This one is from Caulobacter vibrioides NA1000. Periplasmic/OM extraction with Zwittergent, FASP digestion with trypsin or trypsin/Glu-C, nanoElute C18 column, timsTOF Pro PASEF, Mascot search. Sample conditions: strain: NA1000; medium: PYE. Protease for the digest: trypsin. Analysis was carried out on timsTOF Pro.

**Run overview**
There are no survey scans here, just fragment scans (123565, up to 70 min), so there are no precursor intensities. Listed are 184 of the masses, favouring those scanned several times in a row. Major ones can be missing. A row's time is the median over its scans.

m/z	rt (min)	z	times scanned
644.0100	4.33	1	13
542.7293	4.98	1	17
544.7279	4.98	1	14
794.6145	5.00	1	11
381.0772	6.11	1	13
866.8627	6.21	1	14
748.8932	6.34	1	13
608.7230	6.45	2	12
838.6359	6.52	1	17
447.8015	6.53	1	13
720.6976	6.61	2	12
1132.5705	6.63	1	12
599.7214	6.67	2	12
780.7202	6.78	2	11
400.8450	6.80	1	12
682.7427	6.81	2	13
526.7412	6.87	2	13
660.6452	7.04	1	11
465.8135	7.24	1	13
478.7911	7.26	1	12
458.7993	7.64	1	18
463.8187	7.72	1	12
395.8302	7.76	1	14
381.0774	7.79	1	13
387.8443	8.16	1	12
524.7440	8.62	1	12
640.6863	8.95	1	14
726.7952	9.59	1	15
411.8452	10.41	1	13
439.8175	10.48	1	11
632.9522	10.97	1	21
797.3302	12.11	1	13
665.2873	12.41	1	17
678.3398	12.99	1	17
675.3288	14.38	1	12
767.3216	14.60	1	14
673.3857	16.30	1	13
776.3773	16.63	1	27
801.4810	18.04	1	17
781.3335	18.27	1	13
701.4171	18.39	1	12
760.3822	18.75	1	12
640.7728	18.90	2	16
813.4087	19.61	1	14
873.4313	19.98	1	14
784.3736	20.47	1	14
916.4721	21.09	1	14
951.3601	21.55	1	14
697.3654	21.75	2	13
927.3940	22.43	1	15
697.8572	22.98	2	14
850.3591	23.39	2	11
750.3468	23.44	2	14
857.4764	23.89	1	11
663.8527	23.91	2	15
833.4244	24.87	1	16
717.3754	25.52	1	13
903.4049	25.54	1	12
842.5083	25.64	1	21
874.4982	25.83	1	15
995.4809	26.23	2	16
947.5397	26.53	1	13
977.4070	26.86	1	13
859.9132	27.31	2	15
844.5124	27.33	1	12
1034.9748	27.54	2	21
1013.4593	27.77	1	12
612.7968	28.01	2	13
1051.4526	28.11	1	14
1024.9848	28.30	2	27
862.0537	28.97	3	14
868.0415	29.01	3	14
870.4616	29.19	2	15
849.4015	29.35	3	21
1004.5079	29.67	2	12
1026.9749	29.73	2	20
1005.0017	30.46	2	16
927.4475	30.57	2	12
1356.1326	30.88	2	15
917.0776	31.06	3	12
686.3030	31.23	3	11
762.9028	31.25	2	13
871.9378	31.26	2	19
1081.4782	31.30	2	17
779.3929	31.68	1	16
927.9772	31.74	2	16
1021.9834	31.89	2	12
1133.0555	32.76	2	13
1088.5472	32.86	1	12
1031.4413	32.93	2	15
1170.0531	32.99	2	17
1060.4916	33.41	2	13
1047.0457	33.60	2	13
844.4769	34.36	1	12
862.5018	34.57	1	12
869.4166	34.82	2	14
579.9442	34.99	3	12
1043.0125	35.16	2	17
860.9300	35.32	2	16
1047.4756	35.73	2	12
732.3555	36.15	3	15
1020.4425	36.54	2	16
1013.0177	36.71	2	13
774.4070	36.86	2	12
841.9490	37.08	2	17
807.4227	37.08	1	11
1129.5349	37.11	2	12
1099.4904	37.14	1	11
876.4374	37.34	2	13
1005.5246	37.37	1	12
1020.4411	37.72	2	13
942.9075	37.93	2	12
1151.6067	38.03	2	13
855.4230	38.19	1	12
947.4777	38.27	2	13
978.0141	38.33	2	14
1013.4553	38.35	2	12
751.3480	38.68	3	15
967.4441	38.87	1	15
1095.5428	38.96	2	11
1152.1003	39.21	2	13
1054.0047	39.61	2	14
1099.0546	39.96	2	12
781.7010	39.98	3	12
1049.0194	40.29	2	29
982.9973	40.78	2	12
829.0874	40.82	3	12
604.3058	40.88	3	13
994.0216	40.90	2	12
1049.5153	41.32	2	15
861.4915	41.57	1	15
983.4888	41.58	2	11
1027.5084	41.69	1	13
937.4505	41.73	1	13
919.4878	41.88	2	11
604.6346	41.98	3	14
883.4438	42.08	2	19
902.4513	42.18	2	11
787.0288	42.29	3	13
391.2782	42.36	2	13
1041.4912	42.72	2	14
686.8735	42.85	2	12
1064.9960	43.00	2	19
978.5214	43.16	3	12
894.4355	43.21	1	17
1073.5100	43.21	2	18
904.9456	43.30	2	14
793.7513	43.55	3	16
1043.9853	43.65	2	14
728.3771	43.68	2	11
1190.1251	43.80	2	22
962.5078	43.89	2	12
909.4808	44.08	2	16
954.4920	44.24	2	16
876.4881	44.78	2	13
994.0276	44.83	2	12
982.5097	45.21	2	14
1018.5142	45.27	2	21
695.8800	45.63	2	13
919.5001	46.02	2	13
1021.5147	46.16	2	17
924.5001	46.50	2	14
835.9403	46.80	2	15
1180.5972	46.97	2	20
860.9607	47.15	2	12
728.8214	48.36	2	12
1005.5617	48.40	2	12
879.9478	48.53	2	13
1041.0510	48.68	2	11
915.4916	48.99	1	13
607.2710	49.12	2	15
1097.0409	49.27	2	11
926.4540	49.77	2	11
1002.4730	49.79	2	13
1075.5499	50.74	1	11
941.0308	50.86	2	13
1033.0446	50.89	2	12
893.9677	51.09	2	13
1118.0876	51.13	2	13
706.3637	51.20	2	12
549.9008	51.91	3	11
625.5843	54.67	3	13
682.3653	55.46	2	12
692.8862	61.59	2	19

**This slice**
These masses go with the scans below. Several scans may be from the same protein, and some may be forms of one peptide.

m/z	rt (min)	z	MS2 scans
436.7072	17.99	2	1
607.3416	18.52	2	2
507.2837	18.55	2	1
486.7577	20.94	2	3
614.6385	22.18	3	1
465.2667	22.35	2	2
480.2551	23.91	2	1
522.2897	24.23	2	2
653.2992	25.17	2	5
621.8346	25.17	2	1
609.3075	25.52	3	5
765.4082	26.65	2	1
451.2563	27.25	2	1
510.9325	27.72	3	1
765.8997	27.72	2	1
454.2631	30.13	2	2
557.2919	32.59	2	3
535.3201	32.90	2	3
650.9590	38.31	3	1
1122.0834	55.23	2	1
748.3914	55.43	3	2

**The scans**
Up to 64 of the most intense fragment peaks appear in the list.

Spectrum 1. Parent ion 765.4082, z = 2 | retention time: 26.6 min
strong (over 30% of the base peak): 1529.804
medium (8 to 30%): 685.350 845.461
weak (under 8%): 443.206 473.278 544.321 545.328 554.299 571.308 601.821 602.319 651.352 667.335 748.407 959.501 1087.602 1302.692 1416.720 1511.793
Ranked matches:
- IDVDKNPGFAGQLR (firm, 99%)
Protein: Thioredoxin (CCNA_00109, A0A0H3C5Z7)
Identified fragments: 473.278 is y4, 544.321 is y5, 748.407 is y7, 845.461 is y8, 959.501 is y9, 1087.602 is y10, 601.821 is y11++, 651.352 is y12++, 1416.720 is y13, 443.206 is b4, 571.308 is b5, 685.350 is b6, 667.335 is b6-H2O, 1529.804 is parent, 602.319 is y11++ isotope

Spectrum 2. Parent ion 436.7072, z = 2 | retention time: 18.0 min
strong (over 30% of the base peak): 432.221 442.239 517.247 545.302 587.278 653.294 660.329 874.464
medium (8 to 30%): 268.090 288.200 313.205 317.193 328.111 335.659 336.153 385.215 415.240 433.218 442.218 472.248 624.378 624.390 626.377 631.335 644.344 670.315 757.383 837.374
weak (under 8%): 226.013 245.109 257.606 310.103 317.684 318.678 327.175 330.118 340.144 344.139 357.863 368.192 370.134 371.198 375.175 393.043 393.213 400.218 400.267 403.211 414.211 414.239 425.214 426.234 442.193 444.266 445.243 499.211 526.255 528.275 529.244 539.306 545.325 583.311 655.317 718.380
Ranked matches:
- DPDLDAAR (firm, 99%)
Protein: Thioredoxin (CCNA_00109, A0A0H3C5Z7)
Identified fragments: 317.193 is y3, 432.221 is y4, 545.302 is y5, 660.329 is y6, 757.383 is y7, 328.111 is b3, 414.211 is y4-H2O, 528.275 is y5-NH3, 310.103 is b3-H2O

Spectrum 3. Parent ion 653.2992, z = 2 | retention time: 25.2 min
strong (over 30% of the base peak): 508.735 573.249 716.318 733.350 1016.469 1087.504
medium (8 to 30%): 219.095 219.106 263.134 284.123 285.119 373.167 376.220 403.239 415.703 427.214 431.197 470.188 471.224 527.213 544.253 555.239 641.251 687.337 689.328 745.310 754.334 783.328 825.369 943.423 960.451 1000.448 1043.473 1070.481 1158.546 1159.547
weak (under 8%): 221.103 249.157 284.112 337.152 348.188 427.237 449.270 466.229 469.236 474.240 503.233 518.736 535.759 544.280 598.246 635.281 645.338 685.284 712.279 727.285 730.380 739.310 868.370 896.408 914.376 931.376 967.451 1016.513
Ranked matches:
- VYLANGDPEGAAE (firm, 99%)
Protein: Thioredoxin (CCNA_00109, A0A0H3C5Z7)
Identified fragments: 219.095 is y2, 573.249 is y6, 745.310 is y8, 1043.473 is y11, 263.134 is b2, 376.220 is b3, 733.350 is b7, 1016.469 is b10, 1087.504 is b11, 1158.546 is b12, 555.239 is y6-H2O, 727.285 is y8-H2O, 544.280 is b5-NH3, 716.318 is b7-NH3, 1070.481 is b11-NH3, 284.123 is int PEG, 1159.547 is b12 isotope

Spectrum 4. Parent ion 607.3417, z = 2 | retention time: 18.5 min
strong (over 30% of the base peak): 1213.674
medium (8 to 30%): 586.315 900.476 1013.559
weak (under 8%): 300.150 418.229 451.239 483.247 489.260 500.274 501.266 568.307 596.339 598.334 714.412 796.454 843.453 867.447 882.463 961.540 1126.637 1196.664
Ranked matches:
- SLIGEKPAPSSK (firm, 99%)
Protein: Thioredoxin (CCNA_00109, A0A0H3C5Z7)
Identified fragments: 418.229 is y4, 489.260 is y5, 586.315 is y6, 714.412 is y7, 843.453 is y8, 900.476 is y9, 1013.559 is y10, 1126.637 is y11, 500.274 is b5, 796.454 is b8, 568.307 is y6-H2O, 882.463 is y9-H2O, 598.334 is parent-H2O++, 1213.674 is parent

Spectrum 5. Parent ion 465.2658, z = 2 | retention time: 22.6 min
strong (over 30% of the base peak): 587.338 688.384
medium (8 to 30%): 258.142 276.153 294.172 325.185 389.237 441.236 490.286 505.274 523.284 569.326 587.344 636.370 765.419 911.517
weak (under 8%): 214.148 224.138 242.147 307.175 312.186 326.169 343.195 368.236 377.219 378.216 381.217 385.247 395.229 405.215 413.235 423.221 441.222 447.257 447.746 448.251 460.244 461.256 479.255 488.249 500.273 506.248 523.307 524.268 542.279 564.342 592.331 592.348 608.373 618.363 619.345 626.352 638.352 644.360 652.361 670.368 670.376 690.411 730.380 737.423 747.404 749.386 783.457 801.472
Ranked matches:
- QLTPTIEK (firm, 99%)
Protein: Thioredoxin (CCNA_00109, A0A0H3C5Z7)
Identified fragments: 276.153 is y2, 389.237 is y3, 490.286 is y4, 587.338 is y5, 294.172 is y5++, 688.384 is y6, 801.472 is y7, 242.147 is b2, 343.195 is b3, 258.142 is y2-H2O, 569.326 is y5-H2O, 670.376 is y6-H2O, 783.457 is y7-H2O, 224.138 is b2-H2O, 325.185 is b3-H2O, 326.169 is b3-NH3, 423.221 is b4-NH3, 523.284 is b5-H2O, 524.268 is b5-NH3, 636.370 is b6-H2O, 765.419 is b7-H2O, 413.235 is int LTPT

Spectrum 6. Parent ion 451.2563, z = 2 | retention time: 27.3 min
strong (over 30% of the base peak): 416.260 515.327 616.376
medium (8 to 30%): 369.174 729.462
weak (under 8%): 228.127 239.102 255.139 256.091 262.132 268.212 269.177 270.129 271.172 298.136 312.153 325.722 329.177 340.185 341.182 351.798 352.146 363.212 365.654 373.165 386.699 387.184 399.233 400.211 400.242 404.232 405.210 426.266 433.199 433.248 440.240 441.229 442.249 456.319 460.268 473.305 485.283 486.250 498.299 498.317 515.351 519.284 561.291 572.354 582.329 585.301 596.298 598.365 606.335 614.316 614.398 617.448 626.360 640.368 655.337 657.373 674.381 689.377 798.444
Ranked matches:
- GDLTVGALR (firm, 99%)
Protein: Lipoprotein (CCNA_01657, A0A0H3C8L9)
Identified fragments: 416.260 is y4, 515.327 is y5, 616.376 is y6, 729.462 is y7, 387.184 is b4, 486.250 is b5, 614.316 is b7, 271.172 is y2-NH3, 399.233 is y4-NH3, 498.299 is y5-NH3, 598.365 is y6-H2O, 369.174 is b4-H2O, 596.298 is b7-H2O, 442.249 is parent-H2O++, 329.177 is int TVGA

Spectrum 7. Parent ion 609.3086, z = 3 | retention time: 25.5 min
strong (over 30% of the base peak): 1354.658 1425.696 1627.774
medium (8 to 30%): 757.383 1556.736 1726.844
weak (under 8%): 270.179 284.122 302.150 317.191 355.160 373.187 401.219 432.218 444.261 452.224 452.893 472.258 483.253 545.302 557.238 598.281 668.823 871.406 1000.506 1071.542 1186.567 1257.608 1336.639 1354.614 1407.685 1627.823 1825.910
Relative to scan 2, this peptide measures about 953.50 Da heavier. Shared peaks include scan 2's y3, y4, y5 and y7.
Ranked matches:
- VVAMAPADAKDPDLDAAR (firm, 99%)
Protein: Thioredoxin (CCNA_00109, A0A0H3C5Z7)
Identified fragments: 317.191 is y3, 432.218 is y4, 545.302 is y5, 757.383 is y7, 1000.506 is y9, 1071.542 is y10, 1186.567 is y11, 1257.608 is y12, 1354.658 is y13, 1425.696 is y14, 1556.736 is y15, 1627.774 is y16, 1726.844 is y17, 270.179 is b3, 401.219 is b4, 472.258 is b5, 1336.639 is y13-H2O, 668.823 is y13-H2O++, 1407.685 is y14-H2O, 444.261 is a5, 1825.910 is parent, 284.122 is int PAD, 355.160 is int APAD, 373.187 is int VAMA, 483.253 is int PADAK, 598.281 is int PADAKD

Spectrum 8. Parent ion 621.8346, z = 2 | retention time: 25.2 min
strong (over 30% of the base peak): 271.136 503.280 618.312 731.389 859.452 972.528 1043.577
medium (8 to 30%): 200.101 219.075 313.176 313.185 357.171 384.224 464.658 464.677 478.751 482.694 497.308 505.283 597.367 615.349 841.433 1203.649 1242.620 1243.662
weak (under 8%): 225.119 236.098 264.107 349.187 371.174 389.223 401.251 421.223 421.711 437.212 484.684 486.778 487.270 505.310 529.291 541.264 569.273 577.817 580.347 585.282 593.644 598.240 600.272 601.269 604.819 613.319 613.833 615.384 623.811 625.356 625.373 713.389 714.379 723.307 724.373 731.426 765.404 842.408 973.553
Ranked matches:
- AQALQIDPTSAK (firm, 99%)
Protein: Thioredoxin (CCNA_00109, A0A0H3C5Z7)
Identified fragments: 503.280 is y5, 618.312 is y6, 731.389 is y7, 859.452 is y8, 972.528 is y9, 486.778 is y9++, 1043.577 is y10, 200.101 is b2, 271.136 is b3, 384.224 is b4, 625.373 is b6, 713.389 is y7-H2O, 714.379 is y7-NH3, 841.433 is y8-H2O, 421.223 is y8-H2O++, 421.711 is y8-NH3++, 577.817 is y11-NH3++, 613.319 is parent-NH3++, 313.185 is int QAL

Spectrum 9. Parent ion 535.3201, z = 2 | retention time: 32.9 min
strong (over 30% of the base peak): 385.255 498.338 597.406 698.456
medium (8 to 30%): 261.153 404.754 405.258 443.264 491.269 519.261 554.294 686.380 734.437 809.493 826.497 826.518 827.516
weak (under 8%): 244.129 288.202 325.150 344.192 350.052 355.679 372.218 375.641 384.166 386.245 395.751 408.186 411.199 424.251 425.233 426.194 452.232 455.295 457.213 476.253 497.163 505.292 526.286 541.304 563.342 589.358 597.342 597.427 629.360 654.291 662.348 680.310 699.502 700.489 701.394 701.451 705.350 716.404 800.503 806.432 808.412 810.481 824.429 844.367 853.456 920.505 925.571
Ranked matches:
- GSVQTVIPLR (firm, 99%)
Protein: Carboxy-terminal processing protease (CCNA_03548, A0A0H3CF90)
Identified fragments: 288.202 is y2, 385.255 is y3, 498.338 is y4, 597.406 is y5, 698.456 is y6, 826.518 is y7, 925.571 is y8, 244.129 is b3, 809.493 is y7-NH3, 404.754 is y7-H2O++, 554.294 is b6-H2O, 405.258 is y7-H2O++ isotope

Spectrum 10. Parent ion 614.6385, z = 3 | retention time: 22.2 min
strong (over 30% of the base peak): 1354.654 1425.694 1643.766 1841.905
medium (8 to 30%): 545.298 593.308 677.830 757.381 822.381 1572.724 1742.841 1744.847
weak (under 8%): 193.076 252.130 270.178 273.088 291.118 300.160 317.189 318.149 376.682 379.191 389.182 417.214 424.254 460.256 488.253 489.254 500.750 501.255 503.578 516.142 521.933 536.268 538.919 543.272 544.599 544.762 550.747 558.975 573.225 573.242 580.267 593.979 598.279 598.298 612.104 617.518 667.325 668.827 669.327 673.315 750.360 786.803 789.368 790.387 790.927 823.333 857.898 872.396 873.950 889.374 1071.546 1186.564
Compared with scan 7, this peptide measures about 15.99 Da heavier. The peaks in common include that scan's b3, y3, y5, y7, y10, y11, y13 and y14. Shifted by that mass: scan 7's b4 to 417.214, b5 to 488.253, y15 to 1572.724, y16 to 1643.766, y17 to 1742.841.
Ranked matches:
- VVAM[Oxidation]APADAKDPDLDAAR (firm, 99%)
Protein: Thioredoxin (CCNA_00109, A0A0H3C5Z7)
Identified fragments: 317.189 is y3, 545.298 is y5, 757.381 is y7, 379.191 is y7++, 872.396 is y8, 500.750 is y9++, 1071.546 is y10, 536.268 is y10++, 1186.564 is y11, 1354.654 is y13, 677.830 is y13++, 1425.694 is y14, 1572.724 is y15, 1643.766 is y16, 822.381 is y16++, 1742.841 is y17, 270.178 is b3, 417.214 is b4, 488.253 is b5, 543.272 is b11++, 300.160 is y3-NH3, 668.827 is y13-H2O++, 669.327 is y13-NH3++, 790.387 is y16-CH4SO++, 424.254 is b5-CH4SO, 460.256 is a5, 593.308 is parent-CH4SO+++, 1841.905 is parent, 318.149 is int VAM[Oxidation], 389.182 is int VAM[Oxidation]A, 598.279 is int PADAKD, 501.255 is y9++ isotope

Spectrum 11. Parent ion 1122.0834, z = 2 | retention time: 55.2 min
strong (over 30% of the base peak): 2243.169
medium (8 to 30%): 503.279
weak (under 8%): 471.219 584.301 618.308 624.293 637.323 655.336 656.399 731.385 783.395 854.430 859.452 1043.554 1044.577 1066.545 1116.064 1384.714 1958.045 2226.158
Compared with scan 8, the neutral mass is about 1000.50 Da heavier. The peaks in common include that scan's y5, y6, y7, y8 and y10. Shifted by that mass: scan 8's b4 to 1384.714 (b15 here).
Ranked matches:
- IGDLGGAAQAFAQALQIDPTSAK (good, 90%)
Protein: Thioredoxin (CCNA_00109, A0A0H3C5Z7)
Identified fragments: 503.279 is y5, 618.308 is y6, 731.385 is y7, 859.452 is y8, 1043.554 is y10, 1958.045 is y20, 584.301 is b7, 655.336 is b8, 783.395 is b9, 854.430 is b10, 1384.714 is b15, 637.323 is b8-H2O

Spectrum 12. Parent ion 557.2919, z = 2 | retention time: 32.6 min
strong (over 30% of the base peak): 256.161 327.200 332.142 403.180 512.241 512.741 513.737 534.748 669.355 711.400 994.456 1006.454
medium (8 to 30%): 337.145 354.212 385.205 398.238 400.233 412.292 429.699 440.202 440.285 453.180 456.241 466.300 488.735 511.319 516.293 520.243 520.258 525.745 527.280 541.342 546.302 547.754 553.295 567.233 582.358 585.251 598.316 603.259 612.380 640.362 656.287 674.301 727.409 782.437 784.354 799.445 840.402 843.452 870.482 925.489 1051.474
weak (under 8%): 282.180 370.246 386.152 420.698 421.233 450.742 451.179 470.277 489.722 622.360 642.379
Ranked matches:
- AALALAAEAPSE (firm, 99%)
Protein: Thioredoxin (CCNA_00109, A0A0H3C5Z7)
Identified fragments: 332.142 is y3, 403.180 is y4, 603.259 is y6, 674.301 is y7, 256.161 is b3, 327.200 is b4, 440.285 is b5, 511.319 is b6, 582.358 is b7, 711.400 is b8, 782.437 is b9, 585.251 is y6-H2O, 656.287 is y7-H2O, 840.402 is y9-H2O, 412.292 is a5, 385.205 is int LAAE

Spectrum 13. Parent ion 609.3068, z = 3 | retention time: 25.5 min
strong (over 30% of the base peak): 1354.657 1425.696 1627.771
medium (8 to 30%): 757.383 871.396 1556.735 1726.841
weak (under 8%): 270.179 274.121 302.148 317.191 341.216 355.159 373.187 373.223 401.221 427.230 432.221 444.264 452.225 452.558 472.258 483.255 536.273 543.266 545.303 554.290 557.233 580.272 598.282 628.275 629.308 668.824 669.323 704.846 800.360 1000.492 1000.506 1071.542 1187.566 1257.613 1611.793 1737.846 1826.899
The same precursor as scan 7 and at about the same time. The peaks in common include scan 7's y9, y10, y12, y13, y14, y15, y16 and y17.
Ranked matches:
- VVAMAPADAKDPDLDAAR (firm, 99%)
Protein: Thioredoxin (CCNA_00109, A0A0H3C5Z7)
Identified fragments: 317.191 is y3, 432.221 is y4, 545.303 is y5, 757.383 is y7, 1000.506 is y9, 1071.542 is y10, 536.273 is y10++, 1257.613 is y12, 629.308 is y12++, 1354.657 is y13, 1425.696 is y14, 1556.735 is y15, 1627.771 is y16, 543.266 is y16+++, 1726.841 is y17, 270.179 is b3, 401.221 is b4, 472.258 is b5, 668.824 is y13-H2O++, 669.323 is y13-NH3++, 444.264 is a5, 274.121 is int AMA, 355.159 is int APAD, 373.187 is int VAMA, 483.255 is int PADAK, 598.282 is int PADAKD

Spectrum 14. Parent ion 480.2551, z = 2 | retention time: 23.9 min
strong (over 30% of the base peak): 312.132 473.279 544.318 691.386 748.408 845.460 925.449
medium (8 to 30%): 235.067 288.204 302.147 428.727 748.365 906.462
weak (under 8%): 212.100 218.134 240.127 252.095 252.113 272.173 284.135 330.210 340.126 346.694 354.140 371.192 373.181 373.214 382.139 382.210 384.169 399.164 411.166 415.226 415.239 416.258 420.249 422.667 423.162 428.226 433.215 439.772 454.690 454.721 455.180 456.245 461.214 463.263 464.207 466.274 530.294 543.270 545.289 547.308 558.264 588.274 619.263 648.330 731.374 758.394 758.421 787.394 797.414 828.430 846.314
Relative to scan 1, the neutral mass is about 570.31 Da lighter. Shared peaks include scan 1's y4, y5, y7 and y8.
Ranked matches:
- NPGFAGQLR (firm, 99%)
Protein: Thioredoxin (CCNA_00109, A0A0H3C5Z7)
Identified fragments: 288.204 is y2, 416.258 is y3, 473.279 is y4, 544.318 is y5, 691.386 is y6, 748.408 is y7, 845.460 is y8, 212.100 is b2, 731.374 is y7-NH3, 828.430 is y8-NH3, 252.095 is b3-NH3, 399.164 is b4-NH3, 302.147 is int PGF, 558.264 is int PGFAGQ

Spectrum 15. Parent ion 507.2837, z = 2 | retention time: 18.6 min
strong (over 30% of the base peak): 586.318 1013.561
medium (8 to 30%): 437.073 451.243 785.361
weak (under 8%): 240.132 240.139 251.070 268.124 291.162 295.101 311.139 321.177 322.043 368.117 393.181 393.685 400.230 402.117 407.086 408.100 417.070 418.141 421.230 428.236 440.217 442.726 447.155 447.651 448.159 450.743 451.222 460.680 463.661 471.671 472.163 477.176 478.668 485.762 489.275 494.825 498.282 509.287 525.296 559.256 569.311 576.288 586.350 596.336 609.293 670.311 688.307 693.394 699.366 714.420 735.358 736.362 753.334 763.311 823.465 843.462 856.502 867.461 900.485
Against scan 4, the neutral mass is about 200.12 Da lighter. Shared peaks include that scan's y6, y7, y8 and y9. Shifted by that mass: scan 4's b8 to 596.336 (b6 here).
Ranked matches:
- IGEKPAPSSK (firm, 99%)
Protein: Thioredoxin (CCNA_00109, A0A0H3C5Z7)
Identified fragments: 321.177 is y3, 489.275 is y5, 586.318 is y6, 714.420 is y7, 843.462 is y8, 900.485 is y9, 450.743 is y9++, 525.296 is b5, 596.336 is b6, 693.394 is b7, 867.461 is b9, 498.282 is parent-H2O++, 1013.561 is parent, 440.217 is int PAPSS

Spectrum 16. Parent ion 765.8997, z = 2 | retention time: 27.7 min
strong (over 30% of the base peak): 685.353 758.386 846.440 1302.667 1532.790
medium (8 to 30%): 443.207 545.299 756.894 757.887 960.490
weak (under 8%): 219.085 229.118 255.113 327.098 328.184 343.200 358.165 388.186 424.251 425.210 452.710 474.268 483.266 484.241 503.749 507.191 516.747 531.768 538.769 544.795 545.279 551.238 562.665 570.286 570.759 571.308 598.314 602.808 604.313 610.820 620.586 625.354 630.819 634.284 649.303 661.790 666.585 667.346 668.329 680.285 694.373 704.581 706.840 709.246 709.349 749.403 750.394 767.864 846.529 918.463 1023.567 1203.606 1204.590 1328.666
Relative to scan 1, the neutral mass is about 0.98 Da heavier. The peaks in common include scan 1's b4, b5 and b6. Shifted by that mass: scan 1's y4 to 474.268, y5 to 545.299, y7 to 749.403, y8 to 846.440, y9 to 960.490.
Ranked matches:
- IDVDKNPGFAGQ[Deamidated]LR (good, 95%)
Protein: Thioredoxin (CCNA_00109, A0A0H3C5Z7)
Identified fragments: 474.268 is y4, 545.299 is y5, 749.403 is y7, 846.440 is y8, 960.490 is y9, 544.795 is y10++, 1203.606 is y11, 1302.667 is y12, 709.349 is y13++, 229.118 is b2, 328.184 is b3, 443.207 is b4, 571.308 is b5, 685.353 is b6, 425.210 is b4-H2O, 667.346 is b6-H2O, 668.329 is b6-NH3, 756.894 is parent-H2O++

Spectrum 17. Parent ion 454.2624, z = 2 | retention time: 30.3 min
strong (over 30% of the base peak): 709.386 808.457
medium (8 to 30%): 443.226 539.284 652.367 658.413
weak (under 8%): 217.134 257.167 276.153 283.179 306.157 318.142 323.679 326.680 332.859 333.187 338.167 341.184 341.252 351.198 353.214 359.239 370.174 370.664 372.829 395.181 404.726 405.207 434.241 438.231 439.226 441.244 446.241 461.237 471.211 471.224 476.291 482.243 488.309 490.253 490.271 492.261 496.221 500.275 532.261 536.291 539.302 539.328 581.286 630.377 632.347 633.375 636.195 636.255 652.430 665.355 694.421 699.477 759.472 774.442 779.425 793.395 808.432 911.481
Ranked matches:
- VVGLTSFGK (firm, 99%)
Protein: Carboxy-terminal processing protease (CCNA_03548, A0A0H3CF90)
Identified fragments: 351.198 is y3, 438.231 is y4, 539.284 is y5, 652.367 is y6, 709.386 is y7, 808.457 is y8, 404.726 is y8++, 539.328 is b6-H2O

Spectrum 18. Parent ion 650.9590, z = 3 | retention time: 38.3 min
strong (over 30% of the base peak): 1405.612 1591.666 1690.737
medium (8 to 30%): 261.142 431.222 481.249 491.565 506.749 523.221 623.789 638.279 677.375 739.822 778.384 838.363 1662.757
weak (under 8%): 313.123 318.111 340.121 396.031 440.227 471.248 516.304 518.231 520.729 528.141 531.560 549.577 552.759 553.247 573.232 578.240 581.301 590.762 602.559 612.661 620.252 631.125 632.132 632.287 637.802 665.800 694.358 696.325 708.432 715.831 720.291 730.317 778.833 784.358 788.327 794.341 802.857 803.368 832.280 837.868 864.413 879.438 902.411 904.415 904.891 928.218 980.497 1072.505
Ranked matches:
- SDHIKDGTDASFMADVIE (fair, 80%)
- another sequence or form (speculative, 20%)
Protein: Thioredoxin (CCNA_00109, A0A0H3C5Z7), if the peptide is right
Identified fragments: 261.142 is y2, 340.121 is b3, 581.301 is b5, 696.325 is b6, 520.729 is b10++, 1405.612 is b13, 1591.666 is b15, 1690.737 is b16, 902.411 is b17++, 730.317 is b14-NH3++, 318.111 is int MAD

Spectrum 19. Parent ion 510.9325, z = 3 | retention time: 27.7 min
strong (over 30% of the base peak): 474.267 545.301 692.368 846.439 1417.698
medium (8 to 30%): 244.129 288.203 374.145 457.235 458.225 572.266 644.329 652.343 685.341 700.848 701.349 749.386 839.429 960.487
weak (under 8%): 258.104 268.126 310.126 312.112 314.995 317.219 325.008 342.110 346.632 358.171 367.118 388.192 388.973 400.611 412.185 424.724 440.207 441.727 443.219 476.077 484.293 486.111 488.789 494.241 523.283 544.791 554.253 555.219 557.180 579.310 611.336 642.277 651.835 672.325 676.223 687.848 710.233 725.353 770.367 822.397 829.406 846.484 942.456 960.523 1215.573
Same neutral mass as scan 16, in a different charge state and at about the same time. Recurring here: that scan's b6, y4, y5, y7, y8, y9 and y10++.
Ranked matches:
- IDVDKNPGFAGQ[Deamidated]LR (good, 95%)
Protein: Thioredoxin (CCNA_00109, A0A0H3C5Z7)
Identified fragments: 288.203 is y2, 474.267 is y4, 545.301 is y5, 692.368 is y6, 749.386 is y7, 846.439 is y8, 960.487 is y9, 544.791 is y10++, 651.835 is y12++, 1417.698 is y13, 443.219 is b4, 685.341 is b6, 839.429 is b8, 457.235 is y4-NH3, 829.406 is y8-NH3, 700.848 is y13-NH3++, 822.397 is b8-NH3, 244.129 is int DK, 358.171 is int DKN, 458.225 is int DVDK, 701.349 is y13-NH3++ isotope

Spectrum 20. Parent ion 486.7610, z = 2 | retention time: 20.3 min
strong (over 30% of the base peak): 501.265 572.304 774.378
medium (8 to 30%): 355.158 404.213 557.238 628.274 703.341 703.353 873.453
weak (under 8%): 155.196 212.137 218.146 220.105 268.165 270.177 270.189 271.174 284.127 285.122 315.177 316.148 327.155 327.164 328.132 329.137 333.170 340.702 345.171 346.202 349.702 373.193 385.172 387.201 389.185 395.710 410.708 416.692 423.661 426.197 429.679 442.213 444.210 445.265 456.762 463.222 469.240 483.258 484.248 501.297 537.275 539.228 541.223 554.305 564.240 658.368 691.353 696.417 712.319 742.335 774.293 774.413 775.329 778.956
Compared with scan 13, this peptide measures about 853.39 Da lighter. The peaks in common include scan 13's b3. Shifted by that mass: scan 13's y10 to 218.146 (y2 here), y12 to 404.213 (y4 here), y13 to 501.265 (y5 here), y14 to 572.304 (y6 here), y15 to 703.341 (y7 here).
Ranked matches:
- VVAMAPADAK (firm, 99%)
Protein: Thioredoxin (CCNA_00109, A0A0H3C5Z7)
Identified fragments: 218.146 is y2, 404.213 is y4, 501.265 is y5, 572.304 is y6, 703.341 is y7, 774.378 is y8, 873.453 is y9, 270.177 is b3, 316.148 is y3-NH3, 483.258 is y5-H2O, 355.158 is int APAD

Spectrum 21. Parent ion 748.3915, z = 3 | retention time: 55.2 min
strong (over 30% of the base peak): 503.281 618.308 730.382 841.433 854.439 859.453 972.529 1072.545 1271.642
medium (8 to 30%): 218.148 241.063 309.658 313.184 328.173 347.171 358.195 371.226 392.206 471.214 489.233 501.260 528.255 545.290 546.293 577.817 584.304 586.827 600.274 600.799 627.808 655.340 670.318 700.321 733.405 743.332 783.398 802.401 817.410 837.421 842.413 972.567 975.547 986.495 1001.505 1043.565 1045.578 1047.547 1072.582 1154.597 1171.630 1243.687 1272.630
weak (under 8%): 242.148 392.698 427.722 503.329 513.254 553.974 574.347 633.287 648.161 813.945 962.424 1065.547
The same neutral mass as scan 11, at another charge and at about the same time. The peaks in common include that scan's b7, b8, b9, b10, y5, y6, y8 and y10.
Ranked matches:
- IGDLGGAAQAFAQALQIDPTSAK (firm, 99%)
Protein: Thioredoxin (CCNA_00109, A0A0H3C5Z7)
Identified fragments: 218.148 is y2, 503.281 is y5, 618.308 is y6, 309.658 is y6++, 859.453 is y8, 972.529 is y9, 1043.565 is y10, 1171.630 is y11, 1065.547 is y22++, 584.304 is b7, 655.340 is b8, 783.398 is b9, 854.439 is b10, 1001.505 is b11, 1072.545 is b12, 1271.642 is b14, 841.433 is y8-H2O, 842.413 is y8-NH3, 1154.597 is y11-NH3, 837.421 is b10-NH3, 242.148 is int LQ, 313.184 is int QAL, 347.171 is int QAF

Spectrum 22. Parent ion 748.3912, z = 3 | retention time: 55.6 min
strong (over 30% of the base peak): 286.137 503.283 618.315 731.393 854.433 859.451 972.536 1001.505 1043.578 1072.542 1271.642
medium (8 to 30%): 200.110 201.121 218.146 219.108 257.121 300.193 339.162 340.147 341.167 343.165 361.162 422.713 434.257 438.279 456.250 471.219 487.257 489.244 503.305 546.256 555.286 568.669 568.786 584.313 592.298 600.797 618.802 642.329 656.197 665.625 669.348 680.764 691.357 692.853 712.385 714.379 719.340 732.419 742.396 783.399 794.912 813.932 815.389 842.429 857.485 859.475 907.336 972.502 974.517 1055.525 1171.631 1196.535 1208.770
The same neutral mass as scan 11, in a different charge state and at about the same time. Shared peaks include scan 11's b7, b9, b10, y5, y6, y7, y8 and y10.
Ranked matches:
- IGDLGGAAQAFAQALQIDPTSAK (firm, 99%)
Protein: Thioredoxin (CCNA_00109, A0A0H3C5Z7)
Identified fragments: 218.146 is y2, 503.283 is y5, 618.315 is y6, 731.393 is y7, 859.451 is y8, 972.536 is y9, 1043.578 is y10, 1171.631 is y11, 794.912 is y15++, 286.137 is b3, 456.250 is b5, 584.313 is b7, 783.399 is b9, 854.433 is b10, 1001.505 is b11, 1072.542 is b12, 1271.642 is b14, 201.121 is y2-NH3, 714.379 is y7-NH3, 842.429 is y8-NH3, 1055.525 is b12-NH3, 742.396 is parent-H2O+++

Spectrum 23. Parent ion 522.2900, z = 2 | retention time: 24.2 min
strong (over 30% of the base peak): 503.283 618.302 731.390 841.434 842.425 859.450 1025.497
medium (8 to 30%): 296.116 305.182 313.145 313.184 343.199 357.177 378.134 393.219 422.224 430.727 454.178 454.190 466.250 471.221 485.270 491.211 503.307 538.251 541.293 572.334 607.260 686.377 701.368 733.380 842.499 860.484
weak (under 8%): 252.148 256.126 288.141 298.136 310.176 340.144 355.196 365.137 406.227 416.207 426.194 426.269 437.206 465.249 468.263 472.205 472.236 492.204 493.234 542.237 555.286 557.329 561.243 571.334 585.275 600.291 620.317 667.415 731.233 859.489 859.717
Compared with scan 8, the neutral mass is about 199.09 Da lighter. Shared peaks include scan 8's y5, y6, y7 and y8.
Ranked matches:
- ALQIDPTSAK (firm, 99%)
Protein: Thioredoxin (CCNA_00109, A0A0H3C5Z7)
Identified fragments: 305.182 is y3, 406.227 is y4, 503.283 is y5, 252.148 is y5++, 618.302 is y6, 731.390 is y7, 859.450 is y8, 313.184 is b3, 426.269 is b4, 541.293 is b5, 485.270 is y5-H2O, 600.291 is y6-H2O, 841.434 is y8-H2O, 842.425 is y8-NH3, 357.177 is int QID

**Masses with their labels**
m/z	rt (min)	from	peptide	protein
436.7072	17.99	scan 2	DPDLDAAR	Thioredoxin (A0A0H3C5Z7)
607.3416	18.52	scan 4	SLIGEKPAPSSK	Thioredoxin (A0A0H3C5Z7)
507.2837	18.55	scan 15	IGEKPAPSSK	Thioredoxin (A0A0H3C5Z7)
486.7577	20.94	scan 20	VVAMAPADAK	Thioredoxin (A0A0H3C5Z7)
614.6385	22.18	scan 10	VVAM[Oxidation]APADAKDPDLDAAR	Thioredoxin (A0A0H3C5Z7)
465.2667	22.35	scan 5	QLTPTIEK	Thioredoxin (A0A0H3C5Z7)
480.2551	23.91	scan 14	NPGFAGQLR	Thioredoxin (A0A0H3C5Z7)
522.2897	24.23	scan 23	ALQIDPTSAK	Thioredoxin (A0A0H3C5Z7)
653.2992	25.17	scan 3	VYLANGDPEGAAE	Thioredoxin (A0A0H3C5Z7)
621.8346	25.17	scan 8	AQALQIDPTSAK	Thioredoxin (A0A0H3C5Z7)
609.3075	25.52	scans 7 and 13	VVAMAPADAKDPDLDAAR	Thioredoxin (A0A0H3C5Z7)
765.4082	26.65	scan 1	IDVDKNPGFAGQLR	Thioredoxin (A0A0H3C5Z7)
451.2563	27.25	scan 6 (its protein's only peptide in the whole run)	GDLTVGALR	Lipoprotein (A0A0H3C8L9) (rests on one peptide)
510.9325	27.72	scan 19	IDVDKNPGFAGQ[Deamidated]LR	Thioredoxin (A0A0H3C5Z7)
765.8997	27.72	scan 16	IDVDKNPGFAGQ[Deamidated]LR	Thioredoxin (A0A0H3C5Z7)
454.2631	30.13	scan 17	VVGLTSFGK	Carboxy-terminal processing protease (A0A0H3CF90)
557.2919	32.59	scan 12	AALALAAEAPSE	Thioredoxin (A0A0H3C5Z7)
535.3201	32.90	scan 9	GSVQTVIPLR	Carboxy-terminal processing protease (A0A0H3CF90)
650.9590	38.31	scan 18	SDHIKDGTDASFMADVIE (uncertain)	Thioredoxin (A0A0H3C5Z7), if the peptide is right
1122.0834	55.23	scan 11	IGDLGGAAQAFAQALQIDPTSAK	Thioredoxin (A0A0H3C5Z7)
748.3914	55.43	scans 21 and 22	IGDLGGAAQAFAQALQIDPTSAK	Thioredoxin (A0A0H3C5Z7)

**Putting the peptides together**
- Scans 1, 2, 3, 4, 5, 7, 8, 10, 11, 12, 13, 14, 15, 16, 19, 20, 21, 22 and 23: 13 peptides of Thioredoxin (CCNA_00109, A0A0H3C5Z7). These scans cover residues 2-13, 52-59, 73-86, 143-165 and 173-215 of its 299 residues. Scan 18 may belong here too.
- Scans 9 and 17: 2 peptides of Carboxy-terminal processing protease (CCNA_03548, A0A0H3CF90). These scans cover residues 311-329 of its 464 residues.